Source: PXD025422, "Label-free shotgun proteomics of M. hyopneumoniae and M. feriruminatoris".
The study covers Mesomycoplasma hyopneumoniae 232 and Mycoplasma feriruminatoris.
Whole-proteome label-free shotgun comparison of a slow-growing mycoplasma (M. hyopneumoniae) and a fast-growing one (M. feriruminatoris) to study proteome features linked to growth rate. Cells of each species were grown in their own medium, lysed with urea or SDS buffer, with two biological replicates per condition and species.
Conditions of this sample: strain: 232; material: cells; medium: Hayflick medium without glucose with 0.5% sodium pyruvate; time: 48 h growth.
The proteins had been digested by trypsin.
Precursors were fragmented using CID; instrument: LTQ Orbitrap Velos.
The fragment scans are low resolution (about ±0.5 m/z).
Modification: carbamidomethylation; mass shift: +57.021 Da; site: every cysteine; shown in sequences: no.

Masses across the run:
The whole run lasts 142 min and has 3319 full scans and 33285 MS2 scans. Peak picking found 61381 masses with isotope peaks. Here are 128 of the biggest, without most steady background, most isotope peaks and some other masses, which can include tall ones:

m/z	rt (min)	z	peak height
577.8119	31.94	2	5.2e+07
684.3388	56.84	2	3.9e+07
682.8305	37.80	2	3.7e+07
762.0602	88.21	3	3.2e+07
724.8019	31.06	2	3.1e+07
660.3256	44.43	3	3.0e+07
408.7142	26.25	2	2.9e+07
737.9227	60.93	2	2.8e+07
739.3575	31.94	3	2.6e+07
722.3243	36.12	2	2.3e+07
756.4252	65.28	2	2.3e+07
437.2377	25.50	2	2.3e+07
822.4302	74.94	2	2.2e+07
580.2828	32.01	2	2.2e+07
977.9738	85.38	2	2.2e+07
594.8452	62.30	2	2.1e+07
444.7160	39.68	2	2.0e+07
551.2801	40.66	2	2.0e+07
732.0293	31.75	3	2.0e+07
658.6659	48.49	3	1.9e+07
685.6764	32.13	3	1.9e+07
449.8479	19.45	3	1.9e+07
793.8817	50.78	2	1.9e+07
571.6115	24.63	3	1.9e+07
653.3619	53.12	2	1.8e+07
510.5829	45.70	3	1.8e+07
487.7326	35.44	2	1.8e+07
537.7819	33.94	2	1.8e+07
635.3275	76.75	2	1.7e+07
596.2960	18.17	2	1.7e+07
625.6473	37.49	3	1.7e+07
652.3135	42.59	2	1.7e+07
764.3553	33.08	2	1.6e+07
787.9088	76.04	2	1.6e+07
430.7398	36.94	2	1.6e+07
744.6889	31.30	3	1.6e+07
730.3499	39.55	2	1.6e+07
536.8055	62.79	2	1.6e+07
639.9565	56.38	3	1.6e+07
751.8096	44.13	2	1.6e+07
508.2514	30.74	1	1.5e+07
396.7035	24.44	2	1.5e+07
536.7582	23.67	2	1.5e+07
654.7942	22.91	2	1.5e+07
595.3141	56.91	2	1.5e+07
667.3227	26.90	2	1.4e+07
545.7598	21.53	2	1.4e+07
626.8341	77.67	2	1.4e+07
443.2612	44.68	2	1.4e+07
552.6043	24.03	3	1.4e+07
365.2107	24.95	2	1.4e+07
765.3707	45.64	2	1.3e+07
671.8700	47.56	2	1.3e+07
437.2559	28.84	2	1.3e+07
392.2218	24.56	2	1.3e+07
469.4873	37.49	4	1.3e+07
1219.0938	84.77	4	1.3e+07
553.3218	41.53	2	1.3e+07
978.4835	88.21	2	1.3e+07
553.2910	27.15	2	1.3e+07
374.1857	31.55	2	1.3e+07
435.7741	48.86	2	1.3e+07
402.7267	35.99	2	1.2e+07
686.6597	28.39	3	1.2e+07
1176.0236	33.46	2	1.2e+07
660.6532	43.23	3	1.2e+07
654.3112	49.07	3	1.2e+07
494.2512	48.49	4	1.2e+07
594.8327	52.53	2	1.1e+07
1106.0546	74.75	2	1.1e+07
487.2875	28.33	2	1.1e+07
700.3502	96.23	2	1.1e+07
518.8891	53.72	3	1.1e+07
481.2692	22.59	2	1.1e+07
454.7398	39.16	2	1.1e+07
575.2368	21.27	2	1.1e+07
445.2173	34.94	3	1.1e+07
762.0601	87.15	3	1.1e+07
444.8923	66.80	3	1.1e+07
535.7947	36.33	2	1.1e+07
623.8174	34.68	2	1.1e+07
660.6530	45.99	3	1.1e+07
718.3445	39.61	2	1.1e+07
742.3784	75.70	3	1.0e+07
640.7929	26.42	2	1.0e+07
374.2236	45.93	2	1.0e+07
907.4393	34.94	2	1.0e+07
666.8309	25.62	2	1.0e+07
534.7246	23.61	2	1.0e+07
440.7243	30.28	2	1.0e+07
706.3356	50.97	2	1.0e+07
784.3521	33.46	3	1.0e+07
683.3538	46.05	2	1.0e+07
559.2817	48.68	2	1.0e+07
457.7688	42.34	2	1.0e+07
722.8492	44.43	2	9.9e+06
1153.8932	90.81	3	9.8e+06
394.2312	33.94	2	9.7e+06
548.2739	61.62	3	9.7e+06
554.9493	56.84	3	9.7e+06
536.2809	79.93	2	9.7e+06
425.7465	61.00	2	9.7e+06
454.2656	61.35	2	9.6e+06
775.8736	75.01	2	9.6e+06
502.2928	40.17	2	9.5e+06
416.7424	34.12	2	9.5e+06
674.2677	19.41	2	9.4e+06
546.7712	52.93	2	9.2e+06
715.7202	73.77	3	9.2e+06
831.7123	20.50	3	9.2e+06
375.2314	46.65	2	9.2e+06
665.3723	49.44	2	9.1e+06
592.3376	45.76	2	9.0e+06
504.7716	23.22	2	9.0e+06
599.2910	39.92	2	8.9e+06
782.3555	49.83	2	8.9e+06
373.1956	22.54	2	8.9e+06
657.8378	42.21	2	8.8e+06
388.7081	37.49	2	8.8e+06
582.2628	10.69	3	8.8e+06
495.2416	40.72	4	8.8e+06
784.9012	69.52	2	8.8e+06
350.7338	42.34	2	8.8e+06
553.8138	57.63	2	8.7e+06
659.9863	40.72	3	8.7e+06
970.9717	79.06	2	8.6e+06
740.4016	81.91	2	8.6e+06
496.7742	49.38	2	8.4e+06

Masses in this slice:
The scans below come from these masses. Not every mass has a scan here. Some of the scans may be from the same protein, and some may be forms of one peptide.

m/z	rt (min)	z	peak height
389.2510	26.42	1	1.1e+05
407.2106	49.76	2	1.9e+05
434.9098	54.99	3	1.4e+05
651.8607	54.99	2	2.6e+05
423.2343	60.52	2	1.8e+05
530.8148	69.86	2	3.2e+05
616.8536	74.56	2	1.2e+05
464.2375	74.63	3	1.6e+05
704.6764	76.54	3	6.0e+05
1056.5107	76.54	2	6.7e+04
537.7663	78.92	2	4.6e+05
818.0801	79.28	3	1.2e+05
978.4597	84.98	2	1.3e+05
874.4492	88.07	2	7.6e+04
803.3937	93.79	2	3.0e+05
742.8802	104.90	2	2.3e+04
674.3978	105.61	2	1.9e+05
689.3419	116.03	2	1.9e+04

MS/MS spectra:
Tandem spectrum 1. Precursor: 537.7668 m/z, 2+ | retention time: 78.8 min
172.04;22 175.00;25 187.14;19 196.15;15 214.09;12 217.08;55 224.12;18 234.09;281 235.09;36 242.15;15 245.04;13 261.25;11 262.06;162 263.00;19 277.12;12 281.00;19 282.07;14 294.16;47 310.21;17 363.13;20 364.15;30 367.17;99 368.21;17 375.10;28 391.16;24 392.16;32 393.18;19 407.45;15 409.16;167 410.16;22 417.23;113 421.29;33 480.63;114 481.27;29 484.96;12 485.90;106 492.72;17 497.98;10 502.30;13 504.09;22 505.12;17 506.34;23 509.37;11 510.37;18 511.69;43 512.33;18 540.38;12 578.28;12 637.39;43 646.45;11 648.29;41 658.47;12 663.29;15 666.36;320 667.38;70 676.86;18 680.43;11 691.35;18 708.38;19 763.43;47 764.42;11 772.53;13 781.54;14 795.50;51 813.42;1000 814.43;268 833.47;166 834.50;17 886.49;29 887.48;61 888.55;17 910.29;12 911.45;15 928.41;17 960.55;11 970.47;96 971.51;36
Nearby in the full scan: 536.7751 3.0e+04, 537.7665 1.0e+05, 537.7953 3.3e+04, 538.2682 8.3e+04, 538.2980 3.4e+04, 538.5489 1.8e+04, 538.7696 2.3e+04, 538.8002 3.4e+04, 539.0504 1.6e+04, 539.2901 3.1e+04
Match: NFFEGLGYK
Reliability: 0.45
Runners-up: NFFEGIGYK, 0.45
I/L variants: identical fragment masses.
Protein: P60-like lipoprotein (mhp364, Q600U0, Mesomycoplasma hyopneumoniae)
Fragment matches (best match):
813.42: y7
666.36: y6
234.09: a2
814.43: y7 isotope
409.16: b3
262.06: b2
480.63: y8²⁺
367.17: y3
667.38: y6 isotope
795.50: y7-H2O
648.29: y6-H2O
392.16: b3-NH3
391.16: b3-H2O
410.16: b3 isotope
368.21: y3 isotope

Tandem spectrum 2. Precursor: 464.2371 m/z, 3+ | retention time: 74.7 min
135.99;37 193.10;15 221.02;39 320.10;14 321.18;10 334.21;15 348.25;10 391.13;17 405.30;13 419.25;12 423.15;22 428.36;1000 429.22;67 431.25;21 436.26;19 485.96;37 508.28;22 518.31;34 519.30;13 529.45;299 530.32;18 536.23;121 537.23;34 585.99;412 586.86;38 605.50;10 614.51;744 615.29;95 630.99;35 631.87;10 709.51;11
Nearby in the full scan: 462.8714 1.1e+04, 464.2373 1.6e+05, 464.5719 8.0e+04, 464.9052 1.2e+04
Match: YGISDIREFYK
Reliability: 0.99
Runners-up: none
Protein: phenylalanine--tRNA ligase (pheS, Q601U5, Mesomycoplasma hyopneumoniae)
Fragment matches:
428.36: y6²⁺
614.51: y10²⁺
585.99: y9²⁺
529.45: y8²⁺
536.23: b5
221.02: b2
485.96: y7²⁺
537.23: b5 isotope
518.31: b5-H2O
519.30: b5-H2O isotope

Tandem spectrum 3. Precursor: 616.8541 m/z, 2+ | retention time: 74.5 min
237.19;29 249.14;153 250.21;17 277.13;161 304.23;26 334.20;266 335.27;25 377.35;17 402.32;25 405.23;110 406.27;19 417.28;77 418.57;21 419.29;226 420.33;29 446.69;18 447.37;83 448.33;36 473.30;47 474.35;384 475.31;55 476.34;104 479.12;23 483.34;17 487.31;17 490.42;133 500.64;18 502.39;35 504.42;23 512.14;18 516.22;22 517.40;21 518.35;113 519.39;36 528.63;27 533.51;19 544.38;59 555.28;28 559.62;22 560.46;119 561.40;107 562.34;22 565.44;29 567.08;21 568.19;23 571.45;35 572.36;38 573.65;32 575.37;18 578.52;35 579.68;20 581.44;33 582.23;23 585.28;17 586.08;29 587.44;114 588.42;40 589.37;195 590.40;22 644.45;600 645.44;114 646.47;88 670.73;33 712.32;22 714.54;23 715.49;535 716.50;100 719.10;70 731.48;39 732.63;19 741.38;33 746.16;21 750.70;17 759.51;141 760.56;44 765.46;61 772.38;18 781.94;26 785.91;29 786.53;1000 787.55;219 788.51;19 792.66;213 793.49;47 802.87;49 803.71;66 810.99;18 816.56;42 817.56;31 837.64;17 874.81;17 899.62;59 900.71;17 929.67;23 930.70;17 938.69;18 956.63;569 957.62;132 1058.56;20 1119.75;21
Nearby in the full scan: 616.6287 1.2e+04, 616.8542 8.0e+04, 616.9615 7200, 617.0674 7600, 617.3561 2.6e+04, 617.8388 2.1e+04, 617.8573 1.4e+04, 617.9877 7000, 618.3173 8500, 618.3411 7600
Match: IYGIAAGIGIER
Reliability: 0.99
Runners-up: none
Protein: phenylalanine--tRNA ligase (pheS, Q601U5, Mesomycoplasma hyopneumoniae)
Fragment matches:
786.53: y8
644.45: y6
956.63: y10
715.49: y7
474.35: y4
334.20: b3
419.29: a4
787.55: y8 isotope
589.37: b6
277.13: b2
249.14: a2
759.51: b8
490.42: a5
957.62: y10 isotope
560.46: y11²⁺
587.44: y5
645.44: y6 isotope
518.35: b5
716.50: y7 isotope
646.47: b7
447.37: b4
417.28: y3
899.62: y9
475.31: y4 isotope
760.56: b8 isotope
816.56: b9
588.42: y5 isotope
731.48: a8
519.39: b5 isotope
571.45: b6-H2O
304.23: y2
929.67: b10
590.40: b6 isotope
1119.75: y11
1058.56: b11
930.70: b10 isotope
900.71: y9 isotope

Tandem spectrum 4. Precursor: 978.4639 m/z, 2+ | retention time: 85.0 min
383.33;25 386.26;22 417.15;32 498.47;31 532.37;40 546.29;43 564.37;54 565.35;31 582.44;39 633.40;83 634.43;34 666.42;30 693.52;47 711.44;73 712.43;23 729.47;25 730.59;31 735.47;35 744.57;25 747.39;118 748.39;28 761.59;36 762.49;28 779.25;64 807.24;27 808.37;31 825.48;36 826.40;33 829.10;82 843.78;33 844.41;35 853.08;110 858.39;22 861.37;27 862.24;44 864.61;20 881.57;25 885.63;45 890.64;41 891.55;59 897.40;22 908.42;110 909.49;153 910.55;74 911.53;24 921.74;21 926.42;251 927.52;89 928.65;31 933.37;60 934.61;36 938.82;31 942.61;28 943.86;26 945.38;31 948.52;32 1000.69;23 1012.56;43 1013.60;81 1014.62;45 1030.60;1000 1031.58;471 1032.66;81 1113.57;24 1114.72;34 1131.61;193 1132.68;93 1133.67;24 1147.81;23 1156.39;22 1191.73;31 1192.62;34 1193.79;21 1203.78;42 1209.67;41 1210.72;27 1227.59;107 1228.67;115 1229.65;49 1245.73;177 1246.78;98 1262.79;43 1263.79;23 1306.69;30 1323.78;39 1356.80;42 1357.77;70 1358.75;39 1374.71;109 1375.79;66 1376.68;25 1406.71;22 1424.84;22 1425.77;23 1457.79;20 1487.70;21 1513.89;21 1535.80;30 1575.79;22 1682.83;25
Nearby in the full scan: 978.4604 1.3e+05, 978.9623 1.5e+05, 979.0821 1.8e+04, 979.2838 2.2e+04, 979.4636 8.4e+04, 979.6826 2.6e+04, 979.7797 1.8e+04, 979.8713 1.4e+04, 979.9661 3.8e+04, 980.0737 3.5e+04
Match: AYFSLENTPWNTQEQK
Reliability: 0.99
Runners-up: none
Protein: P60-like lipoprotein (mhp364, Q600U0, Mesomycoplasma hyopneumoniae)
Fragment matches:
1030.60: y8
1031.58: y8 isotope
926.42: b8
1131.61: y9
1245.73: y10
909.49: b8-NH3
747.39: y6
1228.67: y10-NH3
908.42: b8-H2O
1374.71: y11
1227.59: y10-H2O
1246.78: y10 isotope
1132.68: y9 isotope
927.52: b8 isotope
633.40: y5
1013.60: y8-NH3
910.55: b8-NH3 isotope
711.44: b6
1357.77: y11-NH3
1375.79: y11 isotope
564.37: b5-H2O
1229.65: y10-NH3 isotope
1014.62: y8-NH3 isotope
1012.56: y8-H2O
1209.67: b10
532.37: y4
1358.75: y11-NH3 isotope
582.44: b5
1323.78: b11
825.48: b7
1192.62: b10-NH3
634.43: y5 isotope
808.37: b7-NH3
1306.69: b11-NH3
1535.80: b13-NH3
748.39: y6 isotope
1210.72: b10 isotope
729.47: y6-H2O
1113.57: y9-H2O
1425.77: b12 isotope
712.43: b6 isotope
1406.71: b12-H2O
1424.84: b12
386.26: y3-H2O
1193.79: b10-NH3 isotope
1487.70: y12

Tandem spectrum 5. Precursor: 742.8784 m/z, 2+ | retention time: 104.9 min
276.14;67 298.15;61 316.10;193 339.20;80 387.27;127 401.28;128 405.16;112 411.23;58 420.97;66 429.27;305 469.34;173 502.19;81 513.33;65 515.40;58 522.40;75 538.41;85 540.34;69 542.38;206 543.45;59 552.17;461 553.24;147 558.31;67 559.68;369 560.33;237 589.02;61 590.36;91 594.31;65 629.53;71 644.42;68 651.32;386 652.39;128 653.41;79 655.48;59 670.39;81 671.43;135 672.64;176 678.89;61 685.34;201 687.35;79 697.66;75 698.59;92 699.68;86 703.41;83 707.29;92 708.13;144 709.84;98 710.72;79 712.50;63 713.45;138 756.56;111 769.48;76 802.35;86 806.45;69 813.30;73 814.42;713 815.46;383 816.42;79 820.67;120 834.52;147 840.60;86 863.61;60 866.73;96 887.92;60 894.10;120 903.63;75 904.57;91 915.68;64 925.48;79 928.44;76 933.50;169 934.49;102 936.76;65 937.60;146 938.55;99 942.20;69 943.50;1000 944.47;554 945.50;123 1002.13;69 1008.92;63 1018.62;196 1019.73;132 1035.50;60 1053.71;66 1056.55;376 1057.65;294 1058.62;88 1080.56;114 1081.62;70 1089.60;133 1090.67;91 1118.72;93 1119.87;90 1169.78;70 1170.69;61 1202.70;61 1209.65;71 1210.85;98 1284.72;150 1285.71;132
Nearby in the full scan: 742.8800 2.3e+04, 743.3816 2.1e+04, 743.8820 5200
Match: ISDLLEYVFEEK
Reliability: 0.99
Runners-up: none
Protein: phenylalanine--tRNA ligase (pheS, Q601U5, Mesomycoplasma hyopneumoniae)
Fragment matches:
943.50: y7
814.42: y6
944.47: y7 isotope
552.17: y4
651.32: y5
815.46: y6 isotope
1056.55: y8
429.27: b4
1057.65: y8 isotope
542.38: b5
316.10: b3
933.50: b8
1284.72: y10
834.52: b7
553.24: y4 isotope
671.43: b6
1285.71: y10 isotope
401.28: a4
652.39: y5 isotope
1080.56: b9
405.16: y3
934.49: b8 isotope
925.48: y7-H2O
1209.65: b10
1081.62: b9 isotope
1169.78: y9
806.45: a7
276.14: y2
298.15: b3-H2O
1170.69: y9 isotope
543.45: b5 isotope
411.23: b4-H2O

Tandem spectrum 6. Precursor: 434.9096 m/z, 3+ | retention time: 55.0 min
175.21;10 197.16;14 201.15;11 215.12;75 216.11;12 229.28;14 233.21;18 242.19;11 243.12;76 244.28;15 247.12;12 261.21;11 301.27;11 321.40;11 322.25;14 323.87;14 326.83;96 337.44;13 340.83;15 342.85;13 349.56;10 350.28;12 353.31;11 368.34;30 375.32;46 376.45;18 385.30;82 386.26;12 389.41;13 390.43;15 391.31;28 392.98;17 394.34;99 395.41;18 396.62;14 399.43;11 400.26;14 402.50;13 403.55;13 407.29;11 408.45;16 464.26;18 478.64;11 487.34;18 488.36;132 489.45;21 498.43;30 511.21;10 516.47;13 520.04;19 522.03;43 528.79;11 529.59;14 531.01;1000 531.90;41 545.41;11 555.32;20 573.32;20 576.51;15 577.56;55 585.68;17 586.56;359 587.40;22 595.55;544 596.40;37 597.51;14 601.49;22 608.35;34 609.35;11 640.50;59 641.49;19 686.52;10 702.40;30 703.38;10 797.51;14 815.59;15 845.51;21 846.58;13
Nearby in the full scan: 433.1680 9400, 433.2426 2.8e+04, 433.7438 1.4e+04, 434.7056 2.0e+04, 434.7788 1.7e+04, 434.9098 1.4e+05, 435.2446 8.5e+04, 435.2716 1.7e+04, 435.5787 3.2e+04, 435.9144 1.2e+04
Match: IESKDEIIKLD
Reliability: 0.99
Runners-up: none
Protein: P60-like lipoprotein (mhp364, Q600U0, Mesomycoplasma hyopneumoniae)
Fragment matches:
531.01: y9²⁺
595.55: y10²⁺
586.56: y10-H2O²⁺
488.36: y4
243.12: b2
215.12: a2
375.32: y3
522.03: y9-H2O²⁺
702.40: b6
601.49: y5
845.51: y7
489.45: y4 isotope
573.32: b5
555.32: b5-H2O
846.58: y7 isotope
703.38: b6 isotope

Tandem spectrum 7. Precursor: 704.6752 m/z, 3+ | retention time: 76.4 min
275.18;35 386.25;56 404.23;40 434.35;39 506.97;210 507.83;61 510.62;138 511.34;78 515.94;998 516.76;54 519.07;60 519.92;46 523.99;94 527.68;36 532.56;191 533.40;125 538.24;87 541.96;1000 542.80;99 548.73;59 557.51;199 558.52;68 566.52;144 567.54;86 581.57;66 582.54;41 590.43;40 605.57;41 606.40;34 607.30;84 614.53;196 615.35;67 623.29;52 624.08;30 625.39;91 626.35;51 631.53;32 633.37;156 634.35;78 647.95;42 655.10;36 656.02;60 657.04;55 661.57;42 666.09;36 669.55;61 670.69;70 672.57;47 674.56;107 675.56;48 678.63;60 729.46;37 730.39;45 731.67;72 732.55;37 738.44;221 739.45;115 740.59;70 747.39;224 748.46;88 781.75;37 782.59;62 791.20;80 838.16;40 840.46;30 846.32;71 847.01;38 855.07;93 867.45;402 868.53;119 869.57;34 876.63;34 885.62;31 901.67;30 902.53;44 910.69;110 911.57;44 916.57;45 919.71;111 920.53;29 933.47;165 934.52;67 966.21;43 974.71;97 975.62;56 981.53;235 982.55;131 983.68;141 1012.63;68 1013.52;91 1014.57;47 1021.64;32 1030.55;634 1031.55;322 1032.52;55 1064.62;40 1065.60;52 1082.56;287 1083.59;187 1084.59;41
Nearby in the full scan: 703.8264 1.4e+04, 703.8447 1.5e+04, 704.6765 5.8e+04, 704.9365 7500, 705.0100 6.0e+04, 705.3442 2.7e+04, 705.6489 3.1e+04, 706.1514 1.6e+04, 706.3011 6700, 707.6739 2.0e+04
Against scan 4, the neutral mass is about 156.09 Da heavier. Recurring here: that scan's y5, y6 and y8. Shifted by that mass: that scan's b5 to 738.44 (b6 here), b6 to 867.45 (b7 here), b7 to 981.53 (b8 here), b8 to 1082.56 (b9 here).
Match: RAYFSLENTPWNTQEQK
Reliability: 0.99
Runners-up: none
Protein: P60-like lipoprotein (mhp364, Q600U0, Mesomycoplasma hyopneumoniae)
Fragment matches:
541.96: b9²⁺
515.94: y8²⁺
1030.55: y8
867.45: b7
1031.55: y8 isotope
1082.56: b9
981.53: b8
747.39: y6
738.44: b6
506.97: y8-H2O²⁺
557.51: y9-H2O²⁺
614.53: y10-H2O²⁺
1083.59: b9 isotope
933.47: y7
633.37: y5
566.52: y9²⁺
983.68: b16²⁺
982.55: b8 isotope
868.53: b7 isotope
739.45: b6 isotope
919.71: b15²⁺
910.69: b15-H2O²⁺
674.56: b11-H2O²⁺
974.71: b16-H2O²⁺
855.07: b14²⁺
625.39: b5
1013.52: y8-NH3
748.46: y6 isotope
538.24: b4
607.30: b5-H2O
634.35: y5 isotope
934.52: y7 isotope
386.25: y3-H2O
623.29: y10²⁺
1014.57: y8-NH3 isotope
730.39: y6-NH3
404.23: y3
275.18: y2

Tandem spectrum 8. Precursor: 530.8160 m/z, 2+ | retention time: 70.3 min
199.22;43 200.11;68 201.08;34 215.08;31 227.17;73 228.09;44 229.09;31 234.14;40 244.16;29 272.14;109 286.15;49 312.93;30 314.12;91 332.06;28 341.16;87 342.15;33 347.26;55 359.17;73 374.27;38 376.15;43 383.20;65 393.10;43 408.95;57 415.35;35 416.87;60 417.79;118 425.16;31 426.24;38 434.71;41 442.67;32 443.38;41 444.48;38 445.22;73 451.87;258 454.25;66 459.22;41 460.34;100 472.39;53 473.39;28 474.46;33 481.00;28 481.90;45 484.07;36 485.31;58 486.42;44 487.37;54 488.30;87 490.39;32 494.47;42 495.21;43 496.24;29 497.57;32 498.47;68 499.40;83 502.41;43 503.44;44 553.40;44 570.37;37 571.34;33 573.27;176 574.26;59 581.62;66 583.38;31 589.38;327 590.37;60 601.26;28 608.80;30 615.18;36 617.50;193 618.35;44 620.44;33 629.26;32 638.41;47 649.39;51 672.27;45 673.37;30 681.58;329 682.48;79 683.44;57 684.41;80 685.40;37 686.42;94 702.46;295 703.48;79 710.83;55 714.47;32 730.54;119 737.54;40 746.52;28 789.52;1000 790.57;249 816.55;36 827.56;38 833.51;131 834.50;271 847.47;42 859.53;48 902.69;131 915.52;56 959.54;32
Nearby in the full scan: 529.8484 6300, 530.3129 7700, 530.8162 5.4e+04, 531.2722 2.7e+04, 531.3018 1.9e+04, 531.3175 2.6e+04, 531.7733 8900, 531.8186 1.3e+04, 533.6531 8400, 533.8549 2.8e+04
Match: TGISIEIISK
Reliability: 0.99
Runners-up: none
Protein: phenylalanine--tRNA ligase (pheS, Q601U5, Mesomycoplasma hyopneumoniae)
Fragment matches:
789.52: y7
589.38: y5
702.46: y6
451.87: y8²⁺
790.57: y7 isotope
902.69: y8
272.14: b3
460.34: y4
686.42: a7
341.16: b4-H2O
684.41: y6-H2O
703.48: y6 isotope
359.17: b4
454.25: b5-H2O
590.37: y5 isotope
347.26: y3
472.39: b5
234.14: y2
827.56: b8
714.47: b7
959.54: y9
583.38: b6-H2O
244.16: a3
601.26: b6

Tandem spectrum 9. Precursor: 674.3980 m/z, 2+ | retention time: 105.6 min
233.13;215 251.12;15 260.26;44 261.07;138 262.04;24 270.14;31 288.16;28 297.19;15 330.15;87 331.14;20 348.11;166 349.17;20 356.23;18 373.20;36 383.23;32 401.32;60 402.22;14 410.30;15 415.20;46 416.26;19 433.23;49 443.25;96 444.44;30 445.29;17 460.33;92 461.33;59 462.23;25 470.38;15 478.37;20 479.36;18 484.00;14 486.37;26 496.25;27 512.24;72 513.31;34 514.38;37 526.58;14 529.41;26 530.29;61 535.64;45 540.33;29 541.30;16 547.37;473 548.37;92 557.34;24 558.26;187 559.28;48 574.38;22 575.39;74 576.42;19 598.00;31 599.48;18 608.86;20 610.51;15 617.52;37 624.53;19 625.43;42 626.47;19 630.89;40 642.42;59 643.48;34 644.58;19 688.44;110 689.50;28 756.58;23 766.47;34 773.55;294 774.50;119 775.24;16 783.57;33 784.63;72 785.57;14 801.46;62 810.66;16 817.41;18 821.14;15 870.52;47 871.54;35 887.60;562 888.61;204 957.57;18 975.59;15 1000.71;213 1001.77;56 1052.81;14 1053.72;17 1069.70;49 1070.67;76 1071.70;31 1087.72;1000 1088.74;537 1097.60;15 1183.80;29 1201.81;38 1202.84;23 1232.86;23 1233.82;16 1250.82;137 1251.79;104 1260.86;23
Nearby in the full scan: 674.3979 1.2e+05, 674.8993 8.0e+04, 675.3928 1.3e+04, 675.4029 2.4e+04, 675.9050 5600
Match: PYSLNLISSLLK
Reliability: 0.99
Runners-up: none
Protein: phenylalanine--tRNA ligase (pheS, Q601U5, Mesomycoplasma hyopneumoniae)
Fragment matches:
1087.72: y10
887.60: y8
547.37: y5
773.55: y7
233.13: a2
1000.71: y9
558.26: b5-NH3
348.11: b3
261.07: b2
1250.82: y11
774.50: y7 isotope
688.44: b6
1251.79: y11 isotope
443.25: b4-H2O
460.33: y4
548.37: y5 isotope
330.15: b3-H2O
575.39: b5
801.46: b7
530.29: y5-NH3
642.42: y6-H2O
1001.77: y9 isotope
1069.70: y10-H2O
433.23: a4
559.28: b5-NH3 isotope
260.26: y2
1201.81: b11
373.20: y3
783.57: b7-H2O
1183.80: b11-H2O
689.50: b6 isotope
529.41: y5-H2O
557.34: b5-H2O
1202.84: b11 isotope
1232.86: y11-H2O
756.58: y7-NH3
576.42: b5 isotope
975.59: b9

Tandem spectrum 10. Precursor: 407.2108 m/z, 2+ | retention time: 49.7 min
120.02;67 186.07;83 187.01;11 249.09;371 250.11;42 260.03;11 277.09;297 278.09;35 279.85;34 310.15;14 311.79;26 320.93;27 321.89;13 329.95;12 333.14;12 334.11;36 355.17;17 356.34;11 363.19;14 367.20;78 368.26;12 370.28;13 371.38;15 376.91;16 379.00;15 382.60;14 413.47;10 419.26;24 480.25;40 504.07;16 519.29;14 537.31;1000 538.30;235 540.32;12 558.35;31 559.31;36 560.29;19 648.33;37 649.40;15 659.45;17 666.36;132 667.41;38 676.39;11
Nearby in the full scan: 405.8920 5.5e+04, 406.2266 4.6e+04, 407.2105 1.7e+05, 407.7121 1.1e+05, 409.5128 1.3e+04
Match: FEGLGYK
Reliability: 0.50
Runners-up: FEGIGYK, 0.50
I/L variants: identical fragment masses.
Protein: P60-like lipoprotein (mhp364, Q600U0, Mesomycoplasma hyopneumoniae)
Fragment matches (best match):
537.31: y5
249.09: a2
277.09: b2
538.30: y5 isotope
666.36: y6
367.20: y3
480.25: y4
648.33: y6-H2O
334.11: b3
419.26: a4
649.40: y6-H2O isotope
368.26: y3 isotope

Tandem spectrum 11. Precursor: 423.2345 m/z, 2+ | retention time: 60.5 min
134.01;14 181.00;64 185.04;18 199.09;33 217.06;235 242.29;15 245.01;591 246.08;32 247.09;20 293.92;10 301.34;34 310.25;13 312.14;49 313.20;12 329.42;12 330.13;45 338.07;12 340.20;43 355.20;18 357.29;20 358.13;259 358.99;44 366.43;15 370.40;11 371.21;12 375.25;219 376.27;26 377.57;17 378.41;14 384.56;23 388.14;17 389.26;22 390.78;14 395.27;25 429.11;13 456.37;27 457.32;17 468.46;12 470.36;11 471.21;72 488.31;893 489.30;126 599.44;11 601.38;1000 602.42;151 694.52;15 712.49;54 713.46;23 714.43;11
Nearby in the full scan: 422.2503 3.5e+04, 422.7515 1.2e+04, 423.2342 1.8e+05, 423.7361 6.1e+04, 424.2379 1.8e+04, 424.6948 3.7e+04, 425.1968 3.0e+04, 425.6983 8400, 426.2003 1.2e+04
Compared with scan 6, the neutral mass is about 457.25 Da lighter. Shared peaks include scan 6's y3, y4 and y5. Shifted by that mass: scan 6's b6 to 245.01 (b2 here).
Match: DEIIKLD
Reliability: 0.99
Runners-up: none
Protein: P60-like lipoprotein (mhp364, Q600U0, Mesomycoplasma hyopneumoniae)
Fragment matches:
601.38: y5
488.31: y4
245.01: b2
358.13: b3
217.06: a2
375.25: y3
602.42: y5 isotope
489.30: y4 isotope
471.21: b4
330.13: a3
358.99: b3 isotope
340.20: b3-H2O
301.34: y5²⁺
376.27: y3 isotope

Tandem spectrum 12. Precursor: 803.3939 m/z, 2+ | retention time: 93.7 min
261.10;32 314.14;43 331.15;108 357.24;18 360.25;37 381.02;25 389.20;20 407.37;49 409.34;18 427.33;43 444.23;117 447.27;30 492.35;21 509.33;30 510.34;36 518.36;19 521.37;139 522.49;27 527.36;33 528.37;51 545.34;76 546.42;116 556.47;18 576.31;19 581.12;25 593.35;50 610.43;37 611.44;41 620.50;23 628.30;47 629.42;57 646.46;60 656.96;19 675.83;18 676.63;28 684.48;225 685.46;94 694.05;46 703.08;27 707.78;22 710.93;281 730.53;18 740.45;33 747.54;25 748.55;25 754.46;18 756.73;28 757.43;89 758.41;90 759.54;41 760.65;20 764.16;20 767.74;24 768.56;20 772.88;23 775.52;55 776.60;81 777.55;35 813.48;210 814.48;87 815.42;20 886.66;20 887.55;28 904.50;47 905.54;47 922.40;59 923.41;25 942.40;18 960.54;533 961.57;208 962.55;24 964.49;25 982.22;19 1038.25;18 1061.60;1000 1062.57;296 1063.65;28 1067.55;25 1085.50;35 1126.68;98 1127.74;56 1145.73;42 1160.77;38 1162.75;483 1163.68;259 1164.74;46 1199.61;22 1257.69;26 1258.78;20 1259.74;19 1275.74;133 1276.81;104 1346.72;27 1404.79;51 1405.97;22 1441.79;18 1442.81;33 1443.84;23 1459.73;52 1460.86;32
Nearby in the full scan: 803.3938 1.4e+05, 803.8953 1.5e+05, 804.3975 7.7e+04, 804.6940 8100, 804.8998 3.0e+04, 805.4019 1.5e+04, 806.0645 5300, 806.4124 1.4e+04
Match: SNELTTFEYNFIK
Reliability: 0.99
Runners-up: none
Protein: phenylalanine--tRNA ligase (pheS, Q601U5, Mesomycoplasma hyopneumoniae)
Fragment matches:
1061.60: y8
960.54: y7
1162.75: y9
1062.57: y8 isotope
1163.68: y9 isotope
684.48: y5
813.48: y6
961.57: y7 isotope
521.37: y4
1275.74: y10
444.23: b4
331.15: b3
1276.81: y10 isotope
685.46: y5 isotope
814.48: y6 isotope
545.34: b5
646.46: b6
922.40: b8
775.52: b7-H2O
1459.73: b12
528.37: b5-NH3
1404.79: y11
407.37: y3
904.50: b8-H2O
628.30: b6-H2O
314.14: b3-NH3
427.33: b4-NH3
1085.50: b9
1442.81: b12-NH3
527.36: b5-H2O
1460.86: b12 isotope
522.49: y4 isotope
1346.72: b11
1257.69: y10-H2O
923.41: b8 isotope
1067.55: b9-H2O
1443.84: b12-NH3 isotope
1405.97: y11 isotope
1199.61: b10

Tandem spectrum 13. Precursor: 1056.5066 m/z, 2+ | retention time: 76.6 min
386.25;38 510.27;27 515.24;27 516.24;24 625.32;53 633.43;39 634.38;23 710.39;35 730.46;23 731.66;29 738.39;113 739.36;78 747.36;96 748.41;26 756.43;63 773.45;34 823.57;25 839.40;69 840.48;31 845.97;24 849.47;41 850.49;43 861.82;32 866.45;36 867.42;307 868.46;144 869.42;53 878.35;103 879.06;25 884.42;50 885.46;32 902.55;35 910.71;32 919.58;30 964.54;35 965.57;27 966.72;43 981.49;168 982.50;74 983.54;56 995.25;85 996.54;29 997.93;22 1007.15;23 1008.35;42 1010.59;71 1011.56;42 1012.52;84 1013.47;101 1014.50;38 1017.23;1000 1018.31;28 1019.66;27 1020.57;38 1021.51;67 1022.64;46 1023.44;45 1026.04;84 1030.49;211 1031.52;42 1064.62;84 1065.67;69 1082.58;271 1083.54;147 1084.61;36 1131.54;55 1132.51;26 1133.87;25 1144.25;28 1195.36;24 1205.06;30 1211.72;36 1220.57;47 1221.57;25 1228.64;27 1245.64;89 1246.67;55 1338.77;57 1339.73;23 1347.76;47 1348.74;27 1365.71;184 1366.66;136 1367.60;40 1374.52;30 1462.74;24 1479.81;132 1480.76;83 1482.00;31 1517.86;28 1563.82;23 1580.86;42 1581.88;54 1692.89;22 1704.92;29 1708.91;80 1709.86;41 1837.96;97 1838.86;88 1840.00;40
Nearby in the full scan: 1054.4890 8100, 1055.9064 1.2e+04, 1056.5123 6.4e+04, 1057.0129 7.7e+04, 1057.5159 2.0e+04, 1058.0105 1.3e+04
Same neutral mass as scan 7, at another charge and at about the same time. Recurring here: scan 7's b5, b6, b7, b8, b9, y5, y6 and y8.
Match: RAYFSLENTPWNTQEQK
Reliability: 0.99
Runners-up: none
Protein: P60-like lipoprotein (mhp364, Q600U0, Mesomycoplasma hyopneumoniae)
Fragment matches:
867.42: b7
1082.58: b9
1030.49: y8
1365.71: b11
981.49: b8
1083.54: b9 isotope
868.46: b7 isotope
1366.66: b11 isotope
1479.81: b12
738.39: b6
1013.47: y8-NH3
1837.96: b15
747.36: y6
1245.64: y10
1838.86: b15 isotope
1012.52: y8-H2O
1064.62: b9-H2O
1480.76: b12 isotope
1708.91: b14
982.50: b8 isotope
839.40: a7
1131.54: y9
1246.67: y10 isotope
625.32: b5
1347.76: b11-H2O
850.49: b7-NH3
1031.52: y8 isotope
1580.86: b13
1709.86: b14 isotope
849.47: b7-H2O
633.43: y5
1014.50: y8-NH3 isotope
386.25: y3-H2O
710.39: a6
964.54: b8-NH3
1704.92: y14-NH3
510.27: a4
965.57: b8-NH3 isotope
1228.64: y10-NH3
515.24: y4-NH3
748.41: y6 isotope
1132.51: y9 isotope
1462.74: b12-NH3
730.46: y6-NH3
1563.82: b13-NH3

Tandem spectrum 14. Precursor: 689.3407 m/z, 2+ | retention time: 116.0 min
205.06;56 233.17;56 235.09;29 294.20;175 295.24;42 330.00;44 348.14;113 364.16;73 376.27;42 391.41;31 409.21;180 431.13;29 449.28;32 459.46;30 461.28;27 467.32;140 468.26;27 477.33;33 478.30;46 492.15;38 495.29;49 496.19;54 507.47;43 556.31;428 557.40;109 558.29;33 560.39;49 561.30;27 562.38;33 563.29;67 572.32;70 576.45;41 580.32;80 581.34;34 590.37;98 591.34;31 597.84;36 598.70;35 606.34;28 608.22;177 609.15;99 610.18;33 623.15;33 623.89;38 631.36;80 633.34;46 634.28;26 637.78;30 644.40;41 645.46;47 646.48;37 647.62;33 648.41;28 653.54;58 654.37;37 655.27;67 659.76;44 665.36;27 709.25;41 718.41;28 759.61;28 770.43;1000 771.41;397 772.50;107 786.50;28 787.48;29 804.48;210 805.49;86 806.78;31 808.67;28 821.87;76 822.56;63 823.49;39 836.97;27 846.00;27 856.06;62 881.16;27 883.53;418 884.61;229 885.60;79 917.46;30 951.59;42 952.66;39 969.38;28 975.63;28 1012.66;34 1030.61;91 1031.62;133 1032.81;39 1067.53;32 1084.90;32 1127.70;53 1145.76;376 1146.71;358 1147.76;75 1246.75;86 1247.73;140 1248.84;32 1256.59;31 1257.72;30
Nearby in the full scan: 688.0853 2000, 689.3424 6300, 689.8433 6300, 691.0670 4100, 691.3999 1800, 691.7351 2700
Match: MTDFLTIFDFK
Reliability: 0.99
Runners-up: none
Protein: phenylalanine--tRNA ligase (pheS, Q601U5, Mesomycoplasma hyopneumoniae)
Fragment matches:
770.43: y6
556.31: y4
883.53: y7
771.41: y6 isotope
1145.76: y9
884.61: y7 isotope
804.48: b7-H2O
409.21: y3
608.22: b5
294.20: y2
467.32: a4
348.14: b3
557.40: y4 isotope
590.37: b5-H2O
1030.61: y8
1246.75: y10
805.49: b7-H2O isotope
580.32: a5
822.56: b7
205.06: a2
233.17: b2
1127.70: y9-H2O
495.29: b4
951.59: b8-H2O
709.25: b6
823.49: b7 isotope
1012.66: y8-H2O
591.34: b5-H2O isotope

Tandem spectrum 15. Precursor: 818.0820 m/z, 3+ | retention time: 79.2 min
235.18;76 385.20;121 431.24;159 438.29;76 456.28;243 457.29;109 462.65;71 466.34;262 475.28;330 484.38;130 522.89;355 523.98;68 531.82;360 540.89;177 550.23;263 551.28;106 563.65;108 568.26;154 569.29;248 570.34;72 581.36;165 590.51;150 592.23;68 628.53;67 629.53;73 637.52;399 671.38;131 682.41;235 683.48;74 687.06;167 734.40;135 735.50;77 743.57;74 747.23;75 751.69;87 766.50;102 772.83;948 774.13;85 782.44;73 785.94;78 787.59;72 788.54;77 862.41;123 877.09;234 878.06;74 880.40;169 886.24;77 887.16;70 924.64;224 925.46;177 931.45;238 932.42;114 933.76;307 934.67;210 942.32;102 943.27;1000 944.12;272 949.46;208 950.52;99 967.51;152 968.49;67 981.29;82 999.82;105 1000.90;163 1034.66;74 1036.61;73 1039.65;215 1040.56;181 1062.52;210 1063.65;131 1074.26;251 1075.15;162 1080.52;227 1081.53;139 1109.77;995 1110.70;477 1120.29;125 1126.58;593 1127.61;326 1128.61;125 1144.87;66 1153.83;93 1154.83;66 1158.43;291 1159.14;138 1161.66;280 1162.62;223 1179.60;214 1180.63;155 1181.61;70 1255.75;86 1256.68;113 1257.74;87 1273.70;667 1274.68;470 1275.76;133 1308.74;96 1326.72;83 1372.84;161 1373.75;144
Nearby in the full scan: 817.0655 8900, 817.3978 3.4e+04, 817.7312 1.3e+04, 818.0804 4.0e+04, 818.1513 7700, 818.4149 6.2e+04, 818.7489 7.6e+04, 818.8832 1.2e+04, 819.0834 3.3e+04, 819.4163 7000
Match: HPAFDPSQSLVFSDNQLLATHK
Reliability: 0.99
Runners-up: none
Protein: phenylalanine--tRNA ligase (pheS, Q601U5, Mesomycoplasma hyopneumoniae)
Fragment matches:
943.27: y17²⁺
1109.77: y20²⁺
772.83: y21³⁺
1273.70: y11
1126.58: y10
1274.68: y11 isotope
637.52: y11²⁺
1127.61: y10 isotope
1158.43: y21²⁺
550.23: b5-H2O
1074.26: y19²⁺
569.29: y5
456.28: y4
682.41: y6
877.09: b16-H2O²⁺
1080.52: b10
924.64: y8
1039.65: y9
1179.60: b11
1062.52: b10-H2O
949.46: b9-H2O
540.89: b10²⁺
880.40: b8
687.06: y12²⁺
581.36: b11-H2O²⁺
1372.84: y12
1180.63: b11 isotope
568.26: b5
967.51: b9
590.51: b11²⁺
1373.75: y12 isotope
1081.53: b10 isotope
1063.65: b10-H2O isotope
484.38: b9²⁺
862.41: b8-H2O
385.20: y3
551.28: b5-H2O isotope
950.52: b9-H2O isotope
1153.83: b21²⁺
1326.72: b12
235.18: b2
438.29: y4-H2O
743.57: y13²⁺
1034.66: b19²⁺
683.48: y6 isotope
570.34: y5 isotope
968.49: b9 isotope
628.53: y11-H2O²⁺

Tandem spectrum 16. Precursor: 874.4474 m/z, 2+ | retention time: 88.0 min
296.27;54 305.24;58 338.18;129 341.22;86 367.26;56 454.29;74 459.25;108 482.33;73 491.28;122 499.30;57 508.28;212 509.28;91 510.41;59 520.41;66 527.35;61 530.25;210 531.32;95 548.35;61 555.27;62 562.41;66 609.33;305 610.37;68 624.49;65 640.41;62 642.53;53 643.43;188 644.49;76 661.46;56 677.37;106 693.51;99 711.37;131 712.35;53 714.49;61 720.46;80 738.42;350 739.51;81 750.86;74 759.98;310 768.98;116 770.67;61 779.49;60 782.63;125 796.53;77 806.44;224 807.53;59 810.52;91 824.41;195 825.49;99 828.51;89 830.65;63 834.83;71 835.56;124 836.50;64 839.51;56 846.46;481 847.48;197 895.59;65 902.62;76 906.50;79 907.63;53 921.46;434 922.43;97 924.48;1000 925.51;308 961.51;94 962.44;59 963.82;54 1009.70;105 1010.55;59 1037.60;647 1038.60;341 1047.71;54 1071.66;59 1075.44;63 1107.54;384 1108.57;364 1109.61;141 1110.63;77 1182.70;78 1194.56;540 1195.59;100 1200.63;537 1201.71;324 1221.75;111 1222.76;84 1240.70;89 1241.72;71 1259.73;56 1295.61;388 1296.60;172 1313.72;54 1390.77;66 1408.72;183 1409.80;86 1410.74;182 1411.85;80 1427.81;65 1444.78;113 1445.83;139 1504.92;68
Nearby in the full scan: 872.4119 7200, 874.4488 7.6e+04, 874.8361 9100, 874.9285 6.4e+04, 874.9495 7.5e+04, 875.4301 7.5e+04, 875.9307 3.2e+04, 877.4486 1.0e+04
Match: LAYSLYLADETGIYR
Reliability: 0.99
Runners-up: none
Protein: P60-like lipoprotein (mhp364, Q600U0, Mesomycoplasma hyopneumoniae)
Fragment matches:
924.48: y8
1037.60: y9
1200.63: y10
738.42: y6
1038.60: y9 isotope
1201.71: y10 isotope
925.51: y8 isotope
609.33: y5
806.44: b7-H2O
508.28: y4
530.25: b5-H2O
824.41: b7
1410.74: b13
711.37: b6
338.18: y2
782.63: y13²⁺
491.28: y4-NH3
825.49: b7 isotope
693.51: b6-H2O
531.32: b5-H2O isotope
509.28: y4 isotope
1240.70: b11
739.51: y6 isotope
720.46: y6-H2O
1411.85: b13 isotope
906.50: y8-H2O
1182.70: y10-H2O
796.53: a7
1241.72: b11 isotope
610.37: y5 isotope
520.41: a5
895.59: b8
548.35: b5
1010.55: b9
807.53: b7-H2O isotope
1313.72: y11
712.35: b6 isotope
907.63: y8-H2O isotope

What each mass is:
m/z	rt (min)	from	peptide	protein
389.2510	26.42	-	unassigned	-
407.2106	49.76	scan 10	FEGLGYK (I or L uncertain)	mhp364
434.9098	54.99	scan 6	IESKDEIIKLD	mhp364
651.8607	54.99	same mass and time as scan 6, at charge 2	IESKDEIIKLD	mhp364
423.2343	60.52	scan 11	DEIIKLD	mhp364
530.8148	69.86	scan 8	TGISIEIISK	pheS
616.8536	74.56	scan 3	IYGIAAGIGIER	pheS
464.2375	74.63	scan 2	YGISDIREFYK	pheS
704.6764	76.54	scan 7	RAYFSLENTPWNTQEQK	mhp364
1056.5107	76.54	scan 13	RAYFSLENTPWNTQEQK	mhp364
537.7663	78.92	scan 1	NFFEGLGYK (I or L uncertain)	mhp364
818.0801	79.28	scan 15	HPAFDPSQSLVFSDNQLLATHK	pheS
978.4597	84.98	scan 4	AYFSLENTPWNTQEQK	mhp364
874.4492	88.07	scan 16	LAYSLYLADETGIYR	mhp364
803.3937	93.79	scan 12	SNELTTFEYNFIK	pheS
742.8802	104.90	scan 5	ISDLLEYVFEEK	pheS
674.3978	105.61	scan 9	PYSLNLISSLLK	pheS
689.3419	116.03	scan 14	MTDFLTIFDFK	pheS

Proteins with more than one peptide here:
- Scans 1, 4, 6, 7, 10, 11, 13 and 16: 7 peptides of P60-like lipoprotein (mhp364, Q600U0, Mesomycoplasma hyopneumoniae). These scans cover residues 476-492, 495-509 and 513-532 of its 532 residues.
- Scans 2, 3, 5, 8, 9, 12, 14 and 15: 8 peptides of phenylalanine--tRNA ligase (pheS, Q601U5, Mesomycoplasma hyopneumoniae). These scans cover residues 2-13, 15-25, 29-41, 48-79, 127-138, 189-200 and 206-216 of its 226 residues.